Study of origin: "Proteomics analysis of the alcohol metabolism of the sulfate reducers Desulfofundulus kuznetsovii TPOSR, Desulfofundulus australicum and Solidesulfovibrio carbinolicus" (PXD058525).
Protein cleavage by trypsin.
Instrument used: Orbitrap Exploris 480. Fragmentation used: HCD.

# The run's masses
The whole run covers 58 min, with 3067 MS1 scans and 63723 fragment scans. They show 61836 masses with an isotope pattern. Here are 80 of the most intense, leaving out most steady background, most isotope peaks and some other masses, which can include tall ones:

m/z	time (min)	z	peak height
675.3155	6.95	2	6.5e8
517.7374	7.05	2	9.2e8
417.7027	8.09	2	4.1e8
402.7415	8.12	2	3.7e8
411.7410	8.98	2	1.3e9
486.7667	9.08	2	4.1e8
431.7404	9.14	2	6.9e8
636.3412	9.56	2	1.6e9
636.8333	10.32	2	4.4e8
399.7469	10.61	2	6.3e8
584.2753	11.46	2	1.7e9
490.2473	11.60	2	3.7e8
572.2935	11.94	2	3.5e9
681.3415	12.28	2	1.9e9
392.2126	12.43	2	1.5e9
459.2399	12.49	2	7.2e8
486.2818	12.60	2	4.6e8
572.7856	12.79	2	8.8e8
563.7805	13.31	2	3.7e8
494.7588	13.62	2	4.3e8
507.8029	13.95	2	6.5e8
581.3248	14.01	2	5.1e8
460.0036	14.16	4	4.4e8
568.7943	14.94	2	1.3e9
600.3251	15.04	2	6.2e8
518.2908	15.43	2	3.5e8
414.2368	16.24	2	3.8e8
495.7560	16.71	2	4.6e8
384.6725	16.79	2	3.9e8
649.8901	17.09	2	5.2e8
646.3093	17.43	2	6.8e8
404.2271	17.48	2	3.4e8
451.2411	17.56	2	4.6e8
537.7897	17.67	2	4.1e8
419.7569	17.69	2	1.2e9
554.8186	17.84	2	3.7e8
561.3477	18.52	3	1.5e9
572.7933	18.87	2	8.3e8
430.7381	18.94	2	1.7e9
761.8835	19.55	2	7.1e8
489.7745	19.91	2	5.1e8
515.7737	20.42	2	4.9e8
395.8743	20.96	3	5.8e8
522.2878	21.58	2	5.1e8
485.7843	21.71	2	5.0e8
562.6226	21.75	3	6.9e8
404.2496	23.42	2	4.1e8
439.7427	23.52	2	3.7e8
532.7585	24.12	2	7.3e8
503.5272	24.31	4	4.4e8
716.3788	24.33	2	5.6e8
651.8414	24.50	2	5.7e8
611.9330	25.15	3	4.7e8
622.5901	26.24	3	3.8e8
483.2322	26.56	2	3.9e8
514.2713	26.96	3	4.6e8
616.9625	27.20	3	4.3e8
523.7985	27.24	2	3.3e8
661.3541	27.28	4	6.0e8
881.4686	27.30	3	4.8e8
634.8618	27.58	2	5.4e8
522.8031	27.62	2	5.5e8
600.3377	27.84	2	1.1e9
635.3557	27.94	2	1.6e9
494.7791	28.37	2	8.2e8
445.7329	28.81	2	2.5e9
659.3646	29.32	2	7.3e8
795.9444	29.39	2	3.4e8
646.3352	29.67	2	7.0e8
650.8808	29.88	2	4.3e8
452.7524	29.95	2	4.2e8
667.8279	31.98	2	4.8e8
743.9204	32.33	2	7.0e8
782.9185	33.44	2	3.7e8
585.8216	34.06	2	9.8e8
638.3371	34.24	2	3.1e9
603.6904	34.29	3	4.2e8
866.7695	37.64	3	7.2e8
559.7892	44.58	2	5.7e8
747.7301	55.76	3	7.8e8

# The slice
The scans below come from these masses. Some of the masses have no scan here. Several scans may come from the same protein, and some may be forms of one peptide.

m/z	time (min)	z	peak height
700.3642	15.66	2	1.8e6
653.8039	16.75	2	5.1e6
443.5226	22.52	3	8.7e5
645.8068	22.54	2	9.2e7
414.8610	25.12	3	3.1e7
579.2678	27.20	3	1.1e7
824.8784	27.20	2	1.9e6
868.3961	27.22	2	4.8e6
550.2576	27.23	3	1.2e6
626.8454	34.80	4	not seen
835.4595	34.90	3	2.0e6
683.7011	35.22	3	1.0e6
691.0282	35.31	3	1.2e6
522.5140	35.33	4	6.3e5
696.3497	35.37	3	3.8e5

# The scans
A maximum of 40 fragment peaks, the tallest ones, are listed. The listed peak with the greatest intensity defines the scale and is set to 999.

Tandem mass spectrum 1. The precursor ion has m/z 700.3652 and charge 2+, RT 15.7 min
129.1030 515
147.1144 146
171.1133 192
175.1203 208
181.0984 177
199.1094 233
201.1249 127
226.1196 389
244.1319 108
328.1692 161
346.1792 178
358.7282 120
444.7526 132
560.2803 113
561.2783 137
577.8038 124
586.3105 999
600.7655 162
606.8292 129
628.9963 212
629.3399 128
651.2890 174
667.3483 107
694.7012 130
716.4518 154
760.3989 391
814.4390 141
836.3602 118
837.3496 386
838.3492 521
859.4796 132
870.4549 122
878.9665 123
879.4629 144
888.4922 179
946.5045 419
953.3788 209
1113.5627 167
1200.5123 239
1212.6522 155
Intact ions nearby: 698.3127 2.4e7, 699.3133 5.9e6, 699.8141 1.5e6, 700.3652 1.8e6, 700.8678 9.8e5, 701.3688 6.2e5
Assigned peaks: {"129.10": "y1-H2O", "147.11": "y1", "201.12": "a2", "226.12": "internal SVG-H2O", "244.13": "internal SVG", "577.80": "y13-NH3^2+", "586.31": "y13^2+", "760.40": "y9", "859.48": "y10", "946.50": "y11"}
Top candidate: DIPQSVGQGSAAAAK, probability 90%
Protein: Disulfide reductase (C3Y92_00565, A0A4P6HJ47, Solidesulfovibrio carbinolicus)

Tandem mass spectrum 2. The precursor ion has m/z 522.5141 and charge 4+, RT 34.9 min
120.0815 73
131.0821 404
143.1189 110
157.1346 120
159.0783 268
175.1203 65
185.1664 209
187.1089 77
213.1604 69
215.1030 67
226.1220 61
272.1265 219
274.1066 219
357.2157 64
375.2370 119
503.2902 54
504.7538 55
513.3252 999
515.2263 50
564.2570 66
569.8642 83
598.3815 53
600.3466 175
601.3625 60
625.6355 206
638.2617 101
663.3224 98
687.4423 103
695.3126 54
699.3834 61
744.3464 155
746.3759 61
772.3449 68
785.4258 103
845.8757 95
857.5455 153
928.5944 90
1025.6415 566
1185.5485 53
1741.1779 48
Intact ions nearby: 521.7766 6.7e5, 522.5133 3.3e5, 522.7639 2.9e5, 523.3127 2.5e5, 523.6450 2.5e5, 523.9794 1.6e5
Assigned peaks: {"120.08": "imm(F)", "175.12": "y1", "185.17": "a2", "213.16": "b2", "375.24": "y3", "503.29": "y4", "515.23": "y13^3+", "564.26": "y14^3+", "600.35": "y5", "625.64": "y16^3+", "663.32": "y17^3+", "744.35": "b13^2+", "772.34": "y13^2+", "845.88": "y14^2+"}
Top candidate: VLALFSKDMLESDPQISR, carrying a potassium ion in place of a proton (+37.956 Da) at an undetermined site, probability 40%
Protein: Disulfide reductase (C3Y92_00565, A0A4P6HJ47, Solidesulfovibrio carbinolicus), if the peptide is right

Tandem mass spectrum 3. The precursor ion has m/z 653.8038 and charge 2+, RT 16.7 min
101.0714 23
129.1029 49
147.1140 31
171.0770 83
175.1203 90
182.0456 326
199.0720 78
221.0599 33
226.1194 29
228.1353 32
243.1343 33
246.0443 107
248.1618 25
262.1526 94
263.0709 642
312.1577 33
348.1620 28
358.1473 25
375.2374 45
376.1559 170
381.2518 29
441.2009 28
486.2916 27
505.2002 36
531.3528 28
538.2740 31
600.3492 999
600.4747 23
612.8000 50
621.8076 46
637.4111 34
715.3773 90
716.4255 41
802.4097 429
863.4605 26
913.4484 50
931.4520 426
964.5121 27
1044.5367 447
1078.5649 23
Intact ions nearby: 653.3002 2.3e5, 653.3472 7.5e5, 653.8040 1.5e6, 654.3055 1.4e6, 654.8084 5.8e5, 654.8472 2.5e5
Assigned peaks: {"101.07": "imm(Q)", "175.12": "y1", "199.07": "b2-CH4SO", "226.12": "internal PQ", "243.13": "internal LE", "262.15": "y2", "263.07": "b2", "312.16": "b3-CH4SO", "348.16": "a3", "358.15": "b3-H2O", "375.24": "y3", "376.16": "b3", "441.20": "b4-CH4SO", "505.20": "b4", "600.35": "y5", "621.81": "precursor-CH4SO^2+", "715.38": "y6", "802.41": "y7", "913.45": "y8-H2O", "931.45": "y8", "1044.54": "y9"}
Top candidate: DM(ox)LESDPQISR, probability 99%
Protein: Disulfide reductase (C3Y92_00565, A0A4P6HJ47, Solidesulfovibrio carbinolicus)

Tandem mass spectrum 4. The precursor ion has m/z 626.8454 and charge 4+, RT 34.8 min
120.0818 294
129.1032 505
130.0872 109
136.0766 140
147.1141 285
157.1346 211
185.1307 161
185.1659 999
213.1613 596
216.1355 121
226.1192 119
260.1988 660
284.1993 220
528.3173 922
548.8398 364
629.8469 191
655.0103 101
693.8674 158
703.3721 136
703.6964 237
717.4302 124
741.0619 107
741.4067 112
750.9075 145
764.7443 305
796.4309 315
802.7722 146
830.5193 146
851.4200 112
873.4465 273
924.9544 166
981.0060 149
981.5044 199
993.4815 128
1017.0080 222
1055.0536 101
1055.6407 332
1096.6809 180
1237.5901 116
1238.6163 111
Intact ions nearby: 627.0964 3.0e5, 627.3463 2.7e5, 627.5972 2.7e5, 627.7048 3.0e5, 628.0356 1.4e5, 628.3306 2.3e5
Assigned peaks: {"120.08": "imm(F)", "129.10": "y1-H2O", "130.09": "y1-NH3", "147.11": "y1", "157.13": "internal LA-CO", "185.13": "internal LA", "185.17": "a2", "213.16": "b2", "216.14": "internal SK", "226.12": "internal PQ", "260.20": "y2", "284.20": "b3", "528.32": "y9^2+", "693.87": "y12^2+", "703.37": "y18^3+", "717.43": "y6", "741.06": "y19^3+", "741.41": "y13-H2O^2+", "764.74": "y20^3+", "830.52": "y7", "873.45": "y15^2+", "981.01": "y17^2+", "981.50": "y17^2+ M+1"}
Top candidate: VLALFSKDMLESDPQISRVDIK, probability 99%
Protein: Disulfide reductase (C3Y92_00565, A0A4P6HJ47, Solidesulfovibrio carbinolicus)

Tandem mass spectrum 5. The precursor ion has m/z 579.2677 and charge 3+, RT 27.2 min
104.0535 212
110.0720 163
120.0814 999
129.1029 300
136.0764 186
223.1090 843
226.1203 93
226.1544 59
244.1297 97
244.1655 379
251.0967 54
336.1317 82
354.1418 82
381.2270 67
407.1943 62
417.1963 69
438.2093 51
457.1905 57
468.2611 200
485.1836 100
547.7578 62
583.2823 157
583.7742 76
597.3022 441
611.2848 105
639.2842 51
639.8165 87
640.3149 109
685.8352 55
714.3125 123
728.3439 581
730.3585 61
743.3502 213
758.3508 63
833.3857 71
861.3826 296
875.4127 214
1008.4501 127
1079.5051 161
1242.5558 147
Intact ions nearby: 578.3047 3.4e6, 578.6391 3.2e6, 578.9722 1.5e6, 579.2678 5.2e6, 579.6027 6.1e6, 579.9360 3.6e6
Assigned peaks: {"104.05": "imm(M)", "110.07": "imm(H)", "120.08": "imm(F)", "129.10": "y1-H2O", "136.08": "imm(Y)", "223.11": "a2", "226.12": "y4-NH3^2+", "226.15": "y2-H2O", "244.13": "internal DK", "244.17": "y2", "336.13": "internal ESH-H2O", "354.14": "internal ESH", "381.23": "y3", "407.19": "internal YDK", "438.21": "y7^2+", "468.26": "y4", "485.18": "internal MESH", "597.30": "y5", "639.28": "b5-H2O", "685.84": "y11^2+", "714.31": "b6", "728.34": "y6", "743.35": "y12^2+", "833.39": "a7", "861.38": "b7", "875.41": "y7", "1008.45": "b8", "1079.51": "y9"}
Top candidate: SYDKYGFFMESHPK, probability 99%
Protein: Disulfide reductase (C3Y92_00565, A0A4P6HJ47, Solidesulfovibrio carbinolicus)

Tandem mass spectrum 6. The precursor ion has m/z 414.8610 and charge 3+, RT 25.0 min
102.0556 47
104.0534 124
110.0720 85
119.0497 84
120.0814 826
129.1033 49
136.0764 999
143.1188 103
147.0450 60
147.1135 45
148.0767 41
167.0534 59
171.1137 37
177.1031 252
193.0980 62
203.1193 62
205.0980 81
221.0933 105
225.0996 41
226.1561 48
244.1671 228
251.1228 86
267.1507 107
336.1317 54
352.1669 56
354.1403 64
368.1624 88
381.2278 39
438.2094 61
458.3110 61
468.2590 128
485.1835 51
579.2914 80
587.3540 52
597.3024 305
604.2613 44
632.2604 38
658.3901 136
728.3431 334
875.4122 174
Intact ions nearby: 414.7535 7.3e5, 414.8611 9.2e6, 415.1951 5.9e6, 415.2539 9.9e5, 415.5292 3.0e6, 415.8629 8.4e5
Compared with scan 5, this peptide measures about 493.22 Da lighter. Shared peaks include scan 5's y2, y3, y4, y5, y6, y7 and y7^2+. Shifted by that mass: that scan's b6 to 221.09 (b2 here), b7 to 368.16 (b3 here).
Assigned peaks: {"102.06": "imm(E)", "104.05": "imm(M)", "110.07": "imm(H)", "120.08": "imm(F)", "129.10": "y1-H2O", "136.08": "imm(Y)", "147.11": "y1", "177.10": "internal GF-CO", "193.10": "a2", "205.10": "internal GF", "221.09": "b2", "225.10": "internal SH", "226.16": "y2-H2O", "244.17": "y2", "336.13": "internal ESH-H2O", "352.17": "internal GFF", "354.14": "internal ESH", "368.16": "b3", "381.23": "y3", "438.21": "y7^2+", "468.26": "y4", "485.18": "internal MESH", "579.29": "y5-H2O", "597.30": "y5", "728.34": "y6", "875.41": "y7"}
Top candidate: YGFFMESHPK, probability 99%
Protein: Disulfide reductase (C3Y92_00565, A0A4P6HJ47, Solidesulfovibrio carbinolicus)

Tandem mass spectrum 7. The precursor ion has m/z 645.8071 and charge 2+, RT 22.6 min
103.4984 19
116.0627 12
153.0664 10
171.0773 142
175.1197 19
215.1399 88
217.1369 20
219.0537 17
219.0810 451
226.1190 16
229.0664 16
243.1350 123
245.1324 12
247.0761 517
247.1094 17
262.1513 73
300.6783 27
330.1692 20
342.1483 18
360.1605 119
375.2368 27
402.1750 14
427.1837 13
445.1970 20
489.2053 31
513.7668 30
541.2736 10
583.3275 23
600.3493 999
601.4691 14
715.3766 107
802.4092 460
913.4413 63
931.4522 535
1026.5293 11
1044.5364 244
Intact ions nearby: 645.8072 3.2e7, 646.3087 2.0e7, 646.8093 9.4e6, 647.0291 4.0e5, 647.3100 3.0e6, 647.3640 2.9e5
Against scan 3, the neutral mass is about 15.99 Da lighter. Shared peaks include scan 3's y1, y2, y3, y5, y6, y7, y8 and y9. Moved by the same mass: that scan's b2 to 247.08, b3 to 360.16, b4 to 489.21.
Assigned peaks: {"175.12": "y1", "215.14": "internal LE-CO", "217.14": "internal ML-CO", "219.08": "a2", "226.12": "internal PQ", "229.07": "b2-H2O", "243.14": "internal LE", "245.13": "internal ML", "247.08": "b2", "262.15": "y2", "300.68": "y5^2+", "330.17": "internal LES", "342.15": "b3-H2O", "360.16": "b3", "375.24": "y3", "445.20": "internal LESD", "489.21": "b4", "513.77": "y9-H2O^2+", "583.33": "y5-NH3", "600.35": "y5", "715.38": "y6", "802.41": "y7", "913.44": "y8-H2O", "931.45": "y8", "1026.53": "y9-H2O", "1044.54": "y9"}
Top candidate: DMLESDPQISR, probability 99%
Protein: Disulfide reductase (C3Y92_00565, A0A4P6HJ47, Solidesulfovibrio carbinolicus)

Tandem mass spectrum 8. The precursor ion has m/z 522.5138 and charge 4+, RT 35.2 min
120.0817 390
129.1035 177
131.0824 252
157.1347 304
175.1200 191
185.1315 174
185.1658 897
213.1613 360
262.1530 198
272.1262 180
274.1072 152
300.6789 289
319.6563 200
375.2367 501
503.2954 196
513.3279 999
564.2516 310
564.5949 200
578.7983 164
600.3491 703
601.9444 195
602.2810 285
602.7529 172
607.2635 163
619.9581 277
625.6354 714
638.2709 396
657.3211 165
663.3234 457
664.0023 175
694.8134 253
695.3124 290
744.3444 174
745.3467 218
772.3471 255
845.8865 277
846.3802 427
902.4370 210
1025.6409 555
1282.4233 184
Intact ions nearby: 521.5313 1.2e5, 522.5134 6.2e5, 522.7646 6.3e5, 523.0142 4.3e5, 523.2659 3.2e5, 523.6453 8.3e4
Against scan 4, this peptide measures about 417.33 Da lighter. Shared peaks include that scan's b2. Shifted by that mass, divided by the ion's charge: that scan's y17^2+ to 772.35 (y13^2+ here), y18^3+ to 564.25 (y14^3+ here), y19^3+ to 601.94 (y15^3+ here), y20^3+ to 625.64 (y16^3+ here).
Assigned peaks: {"120.08": "imm(F)", "175.12": "y1", "185.17": "a2", "213.16": "b2", "262.15": "y2", "300.68": "y5^2+", "375.24": "y3", "503.30": "y4", "564.25": "y14^3+", "600.35": "y5", "601.94": "y15^3+", "602.28": "y15^3+ M+1", "607.26": "y10^2+", "625.64": "y16^3+", "663.32": "y17^3+", "744.34": "b13^2+", "772.35": "y13^2+", "845.89": "y14^2+", "902.44": "y15^2+"}
Top candidate: VLALFSKDMLESDPQISR + a potassium ion in place of a proton (+37.956 Da) (site open), probability 90%
Protein: Disulfide reductase (C3Y92_00565, A0A4P6HJ47, Solidesulfovibrio carbinolicus)

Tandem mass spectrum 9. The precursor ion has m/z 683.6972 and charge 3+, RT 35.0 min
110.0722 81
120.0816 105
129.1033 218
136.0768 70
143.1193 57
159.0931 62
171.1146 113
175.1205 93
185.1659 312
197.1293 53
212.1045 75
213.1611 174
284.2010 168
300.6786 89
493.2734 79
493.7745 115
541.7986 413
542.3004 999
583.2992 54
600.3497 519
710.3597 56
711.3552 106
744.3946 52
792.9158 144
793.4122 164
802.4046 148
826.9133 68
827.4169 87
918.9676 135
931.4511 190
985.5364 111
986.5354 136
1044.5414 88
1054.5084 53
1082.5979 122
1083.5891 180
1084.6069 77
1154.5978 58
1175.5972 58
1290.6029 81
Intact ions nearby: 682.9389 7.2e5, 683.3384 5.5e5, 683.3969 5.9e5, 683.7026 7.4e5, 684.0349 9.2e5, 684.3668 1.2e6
Against scan 8, this peptide measures about 37.96 Da lighter. Recurring here: that scan's b2, y1, y5 and y5^2+. Moved by the same mass, divided by the ion's charge: scan 8's y14^2+ to 826.91.
Assigned peaks: {"120.08": "imm(F)", "175.12": "y1", "185.17": "a2", "213.16": "b2", "284.20": "b3", "300.68": "y5^2+", "600.35": "y5", "802.40": "y7", "826.91": "y14^2+", "827.42": "y14^2+ M+1", "918.97": "y16^2+", "931.45": "y8", "1044.54": "y9", "1175.60": "y10", "1290.60": "y11"}
Top candidate: VLALFSKDMLESDPQISR, probability 99%
Protein: Disulfide reductase (C3Y92_00565, A0A4P6HJ47, Solidesulfovibrio carbinolicus)

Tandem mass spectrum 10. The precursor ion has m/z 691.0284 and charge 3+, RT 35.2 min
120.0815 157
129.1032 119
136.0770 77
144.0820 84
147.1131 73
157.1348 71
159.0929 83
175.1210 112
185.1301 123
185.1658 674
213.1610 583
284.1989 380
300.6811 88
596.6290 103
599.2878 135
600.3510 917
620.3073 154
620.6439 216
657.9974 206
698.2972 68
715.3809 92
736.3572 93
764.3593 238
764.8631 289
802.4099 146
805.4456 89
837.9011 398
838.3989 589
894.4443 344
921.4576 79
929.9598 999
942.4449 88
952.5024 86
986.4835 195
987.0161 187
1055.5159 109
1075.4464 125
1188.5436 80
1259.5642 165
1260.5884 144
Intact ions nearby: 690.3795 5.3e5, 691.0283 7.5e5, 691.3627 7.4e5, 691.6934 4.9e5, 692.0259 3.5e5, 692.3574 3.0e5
Relative to scan 9, the neutral mass is about 21.99 Da heavier. Shared peaks include that scan's b2, b3, y1, y5, y5^2+ and y7. Moved by the same mass, divided by the ion's charge: that scan's y14^2+ to 837.90, y16^2+ to 929.96.
Assigned peaks: {"120.08": "imm(F)", "157.13": "internal LA-CO", "175.12": "y1", "185.13": "internal LA", "185.17": "a2", "213.16": "b2", "284.20": "b3", "300.68": "y5^2+", "596.63": "y15^3+", "599.29": "y10^2+", "600.35": "y5", "620.31": "y16^3+", "620.64": "y16^3+ M+1", "715.38": "y6", "736.36": "b13^2+", "764.36": "y13^2+", "764.86": "y13^2+ M+1", "802.41": "y7", "837.90": "y14^2+", "838.40": "y14^2+ M+1", "894.44": "y15^2+", "921.46": "y16-NH3^2+", "929.96": "y16^2+", "986.48": "y17^2+"}
Top candidate: VLALFSKDMLESDPQISR with a sodium ion in place of a proton (+21.982 Da) (unlocalised), probability 90%
Protein: Disulfide reductase (C3Y92_00565, A0A4P6HJ47, Solidesulfovibrio carbinolicus)

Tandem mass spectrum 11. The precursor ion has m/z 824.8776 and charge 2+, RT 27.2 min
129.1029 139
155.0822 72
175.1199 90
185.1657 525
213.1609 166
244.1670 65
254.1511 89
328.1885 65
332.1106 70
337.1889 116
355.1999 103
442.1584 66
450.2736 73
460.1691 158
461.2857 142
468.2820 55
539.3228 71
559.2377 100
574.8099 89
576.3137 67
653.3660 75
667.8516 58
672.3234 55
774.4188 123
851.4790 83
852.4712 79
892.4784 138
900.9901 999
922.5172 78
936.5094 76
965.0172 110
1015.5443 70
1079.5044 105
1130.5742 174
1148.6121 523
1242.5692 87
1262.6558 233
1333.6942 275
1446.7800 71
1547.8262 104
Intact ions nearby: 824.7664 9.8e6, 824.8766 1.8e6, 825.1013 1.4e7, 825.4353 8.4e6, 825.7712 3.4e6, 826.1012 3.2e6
Assigned peaks: {"129.10": "y1-H2O", "244.17": "y2", "1079.50": "y9", "1242.57": "y10"}
Top candidate: YDKYGFFMESHPK, probability 70%
Protein: Disulfide reductase (C3Y92_00565, A0A4P6HJ47, Solidesulfovibrio carbinolicus), if the peptide is right

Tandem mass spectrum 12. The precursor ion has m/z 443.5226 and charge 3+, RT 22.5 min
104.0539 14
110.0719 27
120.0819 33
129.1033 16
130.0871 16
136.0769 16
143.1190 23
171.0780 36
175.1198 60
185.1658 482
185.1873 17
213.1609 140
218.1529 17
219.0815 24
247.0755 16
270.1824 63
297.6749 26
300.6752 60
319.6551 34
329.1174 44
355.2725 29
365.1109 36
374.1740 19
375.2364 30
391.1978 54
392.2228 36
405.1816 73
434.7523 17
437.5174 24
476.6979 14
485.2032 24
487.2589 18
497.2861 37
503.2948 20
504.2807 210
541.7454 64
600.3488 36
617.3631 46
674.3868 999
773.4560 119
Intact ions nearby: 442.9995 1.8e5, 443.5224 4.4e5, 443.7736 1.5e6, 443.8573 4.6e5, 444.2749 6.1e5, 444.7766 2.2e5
Assigned peaks: {"104.05": "imm(M)", "175.12": "y1", "219.08": "a2", "247.08": "b2", "300.68": "y5^2+", "375.24": "y3", "405.18": "y10^3+", "437.52": "precursor-H2O^3+", "485.20": "y8^2+", "503.29": "y4", "541.75": "y9^2+", "600.35": "y5"}
Top candidate: DMLESDPQISR with a calcium ion in place of two protons (+37.947 Da) (unlocalised), probability 40%
Protein: Disulfide reductase (C3Y92_00565, A0A4P6HJ47, Solidesulfovibrio carbinolicus), if the peptide is right

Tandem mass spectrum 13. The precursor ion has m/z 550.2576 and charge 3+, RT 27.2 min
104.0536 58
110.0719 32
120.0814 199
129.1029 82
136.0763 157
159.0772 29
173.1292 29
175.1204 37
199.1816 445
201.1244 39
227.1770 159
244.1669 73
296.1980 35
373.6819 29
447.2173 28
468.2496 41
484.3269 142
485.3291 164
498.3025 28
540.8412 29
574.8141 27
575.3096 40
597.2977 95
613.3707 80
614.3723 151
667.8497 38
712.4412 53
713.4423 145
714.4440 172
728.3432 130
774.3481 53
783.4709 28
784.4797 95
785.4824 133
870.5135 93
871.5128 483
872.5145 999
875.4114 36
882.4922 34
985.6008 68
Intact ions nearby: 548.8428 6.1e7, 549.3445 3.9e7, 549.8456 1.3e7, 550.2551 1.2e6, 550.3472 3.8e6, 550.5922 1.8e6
Compared with scan 5, the neutral mass is about 87.03 Da lighter. Shared peaks include that scan's y2, y5, y6 and y7. Shifted by that mass: that scan's b7 to 774.35 (b6 here).
Assigned peaks: {"104.05": "imm(M)", "110.07": "imm(H)", "120.08": "imm(F)", "129.10": "y1-H2O", "136.08": "imm(Y)", "244.17": "y2", "597.30": "y5", "728.34": "y6", "774.35": "b6", "875.41": "y7"}
Top candidate: YDKYGFFMESHPK, probability 90%
Protein: Disulfide reductase (C3Y92_00565, A0A4P6HJ47, Solidesulfovibrio carbinolicus)

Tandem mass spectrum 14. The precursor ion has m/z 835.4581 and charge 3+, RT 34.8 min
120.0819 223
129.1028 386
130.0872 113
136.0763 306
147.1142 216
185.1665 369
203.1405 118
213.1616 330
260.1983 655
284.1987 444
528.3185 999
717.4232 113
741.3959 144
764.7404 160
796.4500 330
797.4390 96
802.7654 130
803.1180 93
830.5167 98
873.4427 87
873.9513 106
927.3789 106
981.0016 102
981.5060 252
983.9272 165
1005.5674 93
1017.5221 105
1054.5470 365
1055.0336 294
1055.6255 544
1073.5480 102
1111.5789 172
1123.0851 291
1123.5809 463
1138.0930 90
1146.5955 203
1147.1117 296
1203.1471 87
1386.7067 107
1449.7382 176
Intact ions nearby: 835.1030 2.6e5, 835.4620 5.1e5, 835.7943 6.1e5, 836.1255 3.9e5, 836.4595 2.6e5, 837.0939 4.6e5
Same neutral mass as scan 4, in a different charge state and at about the same time. Recurring here: scan 4's y1, y2, y6, y7, y9^2+, y15^2+, y17^2+ and y20^3+.
Assigned peaks: {"120.08": "imm(F)", "129.10": "y1-H2O", "130.09": "y1-NH3", "147.11": "y1", "185.17": "a2", "213.16": "b2", "260.20": "y2", "284.20": "b3", "528.32": "y9^2+", "717.42": "y6", "741.40": "y13-H2O^2+", "764.74": "y20^3+", "830.52": "y7", "873.44": "y15^2+", "873.95": "y15^2+ M+1", "981.00": "y17^2+", "1005.57": "b9", "1054.55": "y18^2+", "1055.63": "y9", "1123.09": "b20^2+", "1123.58": "b20^2+ M+1", "1138.09": "y20-NH3^2+", "1146.60": "y20^2+", "1203.15": "y21^2+", "1386.71": "y12", "1449.74": "b13"}
Top candidate: VLALFSKDMLESDPQISRVDIK, probability 99%
Protein: Disulfide reductase (C3Y92_00565, A0A4P6HJ47, Solidesulfovibrio carbinolicus)

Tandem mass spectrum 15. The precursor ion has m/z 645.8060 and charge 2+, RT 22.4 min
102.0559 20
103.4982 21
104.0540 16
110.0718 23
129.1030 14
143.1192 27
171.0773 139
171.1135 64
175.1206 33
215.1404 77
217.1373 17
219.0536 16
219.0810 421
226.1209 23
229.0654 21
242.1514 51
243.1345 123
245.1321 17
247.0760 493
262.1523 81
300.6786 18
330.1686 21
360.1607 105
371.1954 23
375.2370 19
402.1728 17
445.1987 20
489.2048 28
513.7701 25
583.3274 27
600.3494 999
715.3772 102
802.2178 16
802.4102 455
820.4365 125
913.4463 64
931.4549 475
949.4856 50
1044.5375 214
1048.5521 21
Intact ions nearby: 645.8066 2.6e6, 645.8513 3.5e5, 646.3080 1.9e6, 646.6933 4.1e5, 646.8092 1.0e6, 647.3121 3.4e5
The same precursor as scan 7 and at about the same time. Recurring here: that scan's y2, y3, y5, y5^2+, y6, y7, y8 and y9.
Assigned peaks: {"102.06": "imm(E)", "104.05": "imm(M)", "175.12": "y1", "215.14": "internal LE-CO", "217.14": "internal ML-CO", "219.08": "a2", "226.12": "internal PQ", "229.07": "b2-H2O", "243.13": "internal LE", "245.13": "internal ML", "247.08": "b2", "262.15": "y2", "300.68": "y5^2+", "330.17": "internal LES", "360.16": "b3", "375.24": "y3", "445.20": "internal LESD", "489.20": "b4", "513.77": "y9-H2O^2+", "583.33": "y5-NH3", "600.35": "y5", "715.38": "y6", "802.41": "y7", "913.45": "y8-H2O", "931.45": "y8", "1044.54": "y9"}
Top candidate: DMLESDPQISR, probability 99%
Protein: Disulfide reductase (C3Y92_00565, A0A4P6HJ47, Solidesulfovibrio carbinolicus)
Likely co-fragmented peptide: VAAVEPLNGYTR (2+), giving b2 171.11, b3 242.15, y7 820.44, y8 949.49, y9 1048.55

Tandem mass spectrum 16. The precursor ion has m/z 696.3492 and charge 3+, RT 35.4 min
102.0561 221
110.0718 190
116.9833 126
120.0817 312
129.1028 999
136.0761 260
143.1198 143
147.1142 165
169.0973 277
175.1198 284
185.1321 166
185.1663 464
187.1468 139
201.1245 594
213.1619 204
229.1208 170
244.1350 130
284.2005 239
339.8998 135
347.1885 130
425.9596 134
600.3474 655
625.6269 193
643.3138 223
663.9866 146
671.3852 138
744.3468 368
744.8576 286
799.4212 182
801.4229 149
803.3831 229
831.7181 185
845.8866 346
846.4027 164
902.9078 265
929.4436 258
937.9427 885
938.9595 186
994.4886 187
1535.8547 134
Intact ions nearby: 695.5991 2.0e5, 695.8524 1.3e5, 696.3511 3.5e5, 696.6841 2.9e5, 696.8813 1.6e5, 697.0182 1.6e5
Assigned peaks: {"102.06": "imm(E)", "120.08": "imm(F)", "175.12": "y1", "185.17": "a2", "213.16": "b2", "284.20": "b3", "600.35": "y5", "625.63": "y16^3+", "643.31": "b11^2+", "744.35": "b13^2+", "845.89": "y14^2+", "929.44": "y16-NH3^2+", "937.94": "y16^2+", "994.49": "y17^2+"}
Top candidate: VLALFSKDMLESDPQISR with a calcium ion in place of two protons (+37.947 Da) (unlocalised), probability 40%
Protein: Disulfide reductase (C3Y92_00565, A0A4P6HJ47, Solidesulfovibrio carbinolicus), if the peptide is right

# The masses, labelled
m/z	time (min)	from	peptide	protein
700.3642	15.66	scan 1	DIPQSVGQGSAAAAK	Disulfide reductase (A0A4P6HJ47)
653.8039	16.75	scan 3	DM(ox)LESDPQISR	Disulfide reductase (A0A4P6HJ47)
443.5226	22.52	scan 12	DMLESDPQISR and a calcium ion in place of two protons (+37.947 Da), position not fixed by the fragments (only a guess)	Disulfide reductase (A0A4P6HJ47), if the peptide is right
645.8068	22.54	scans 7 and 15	DMLESDPQISR	Disulfide reductase (A0A4P6HJ47)
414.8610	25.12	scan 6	YGFFMESHPK	Disulfide reductase (A0A4P6HJ47)
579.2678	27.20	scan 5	SYDKYGFFMESHPK	Disulfide reductase (A0A4P6HJ47)
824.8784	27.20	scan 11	YDKYGFFMESHPK (uncertain)	Disulfide reductase (A0A4P6HJ47), if the peptide is right
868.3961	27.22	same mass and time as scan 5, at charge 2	SYDKYGFFMESHPK	Disulfide reductase (A0A4P6HJ47)
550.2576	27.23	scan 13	YDKYGFFMESHPK	Disulfide reductase (A0A4P6HJ47)
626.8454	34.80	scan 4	VLALFSKDMLESDPQISRVDIK	Disulfide reductase (A0A4P6HJ47)
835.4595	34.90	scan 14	VLALFSKDMLESDPQISRVDIK	Disulfide reductase (A0A4P6HJ47)
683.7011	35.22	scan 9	VLALFSKDMLESDPQISR	Disulfide reductase (A0A4P6HJ47)
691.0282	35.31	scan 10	VLALFSKDMLESDPQISR with a sodium ion in place of a proton (+21.982 Da); the site is not settled	Disulfide reductase (A0A4P6HJ47)
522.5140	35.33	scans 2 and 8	VLALFSKDMLESDPQISR and a potassium ion in place of a proton (+37.956 Da), position not fixed by the fragments	Disulfide reductase (A0A4P6HJ47)
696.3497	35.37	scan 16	VLALFSKDMLESDPQISR, carrying a calcium ion in place of two protons (+37.947 Da) at an undetermined site (only a guess)	Disulfide reductase (A0A4P6HJ47), if the peptide is right

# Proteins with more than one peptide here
- Scans 1, 3, 4, 5, 6, 7, 8, 9, 10, 13, 14 and 15: 7 peptides of Disulfide reductase (C3Y92_00565, A0A4P6HJ47, Solidesulfovibrio carbinolicus). These scans cover residues 511-524 and 546-582 of its 652 residues. Scans 2, 11, 12 and 16 may belong here too.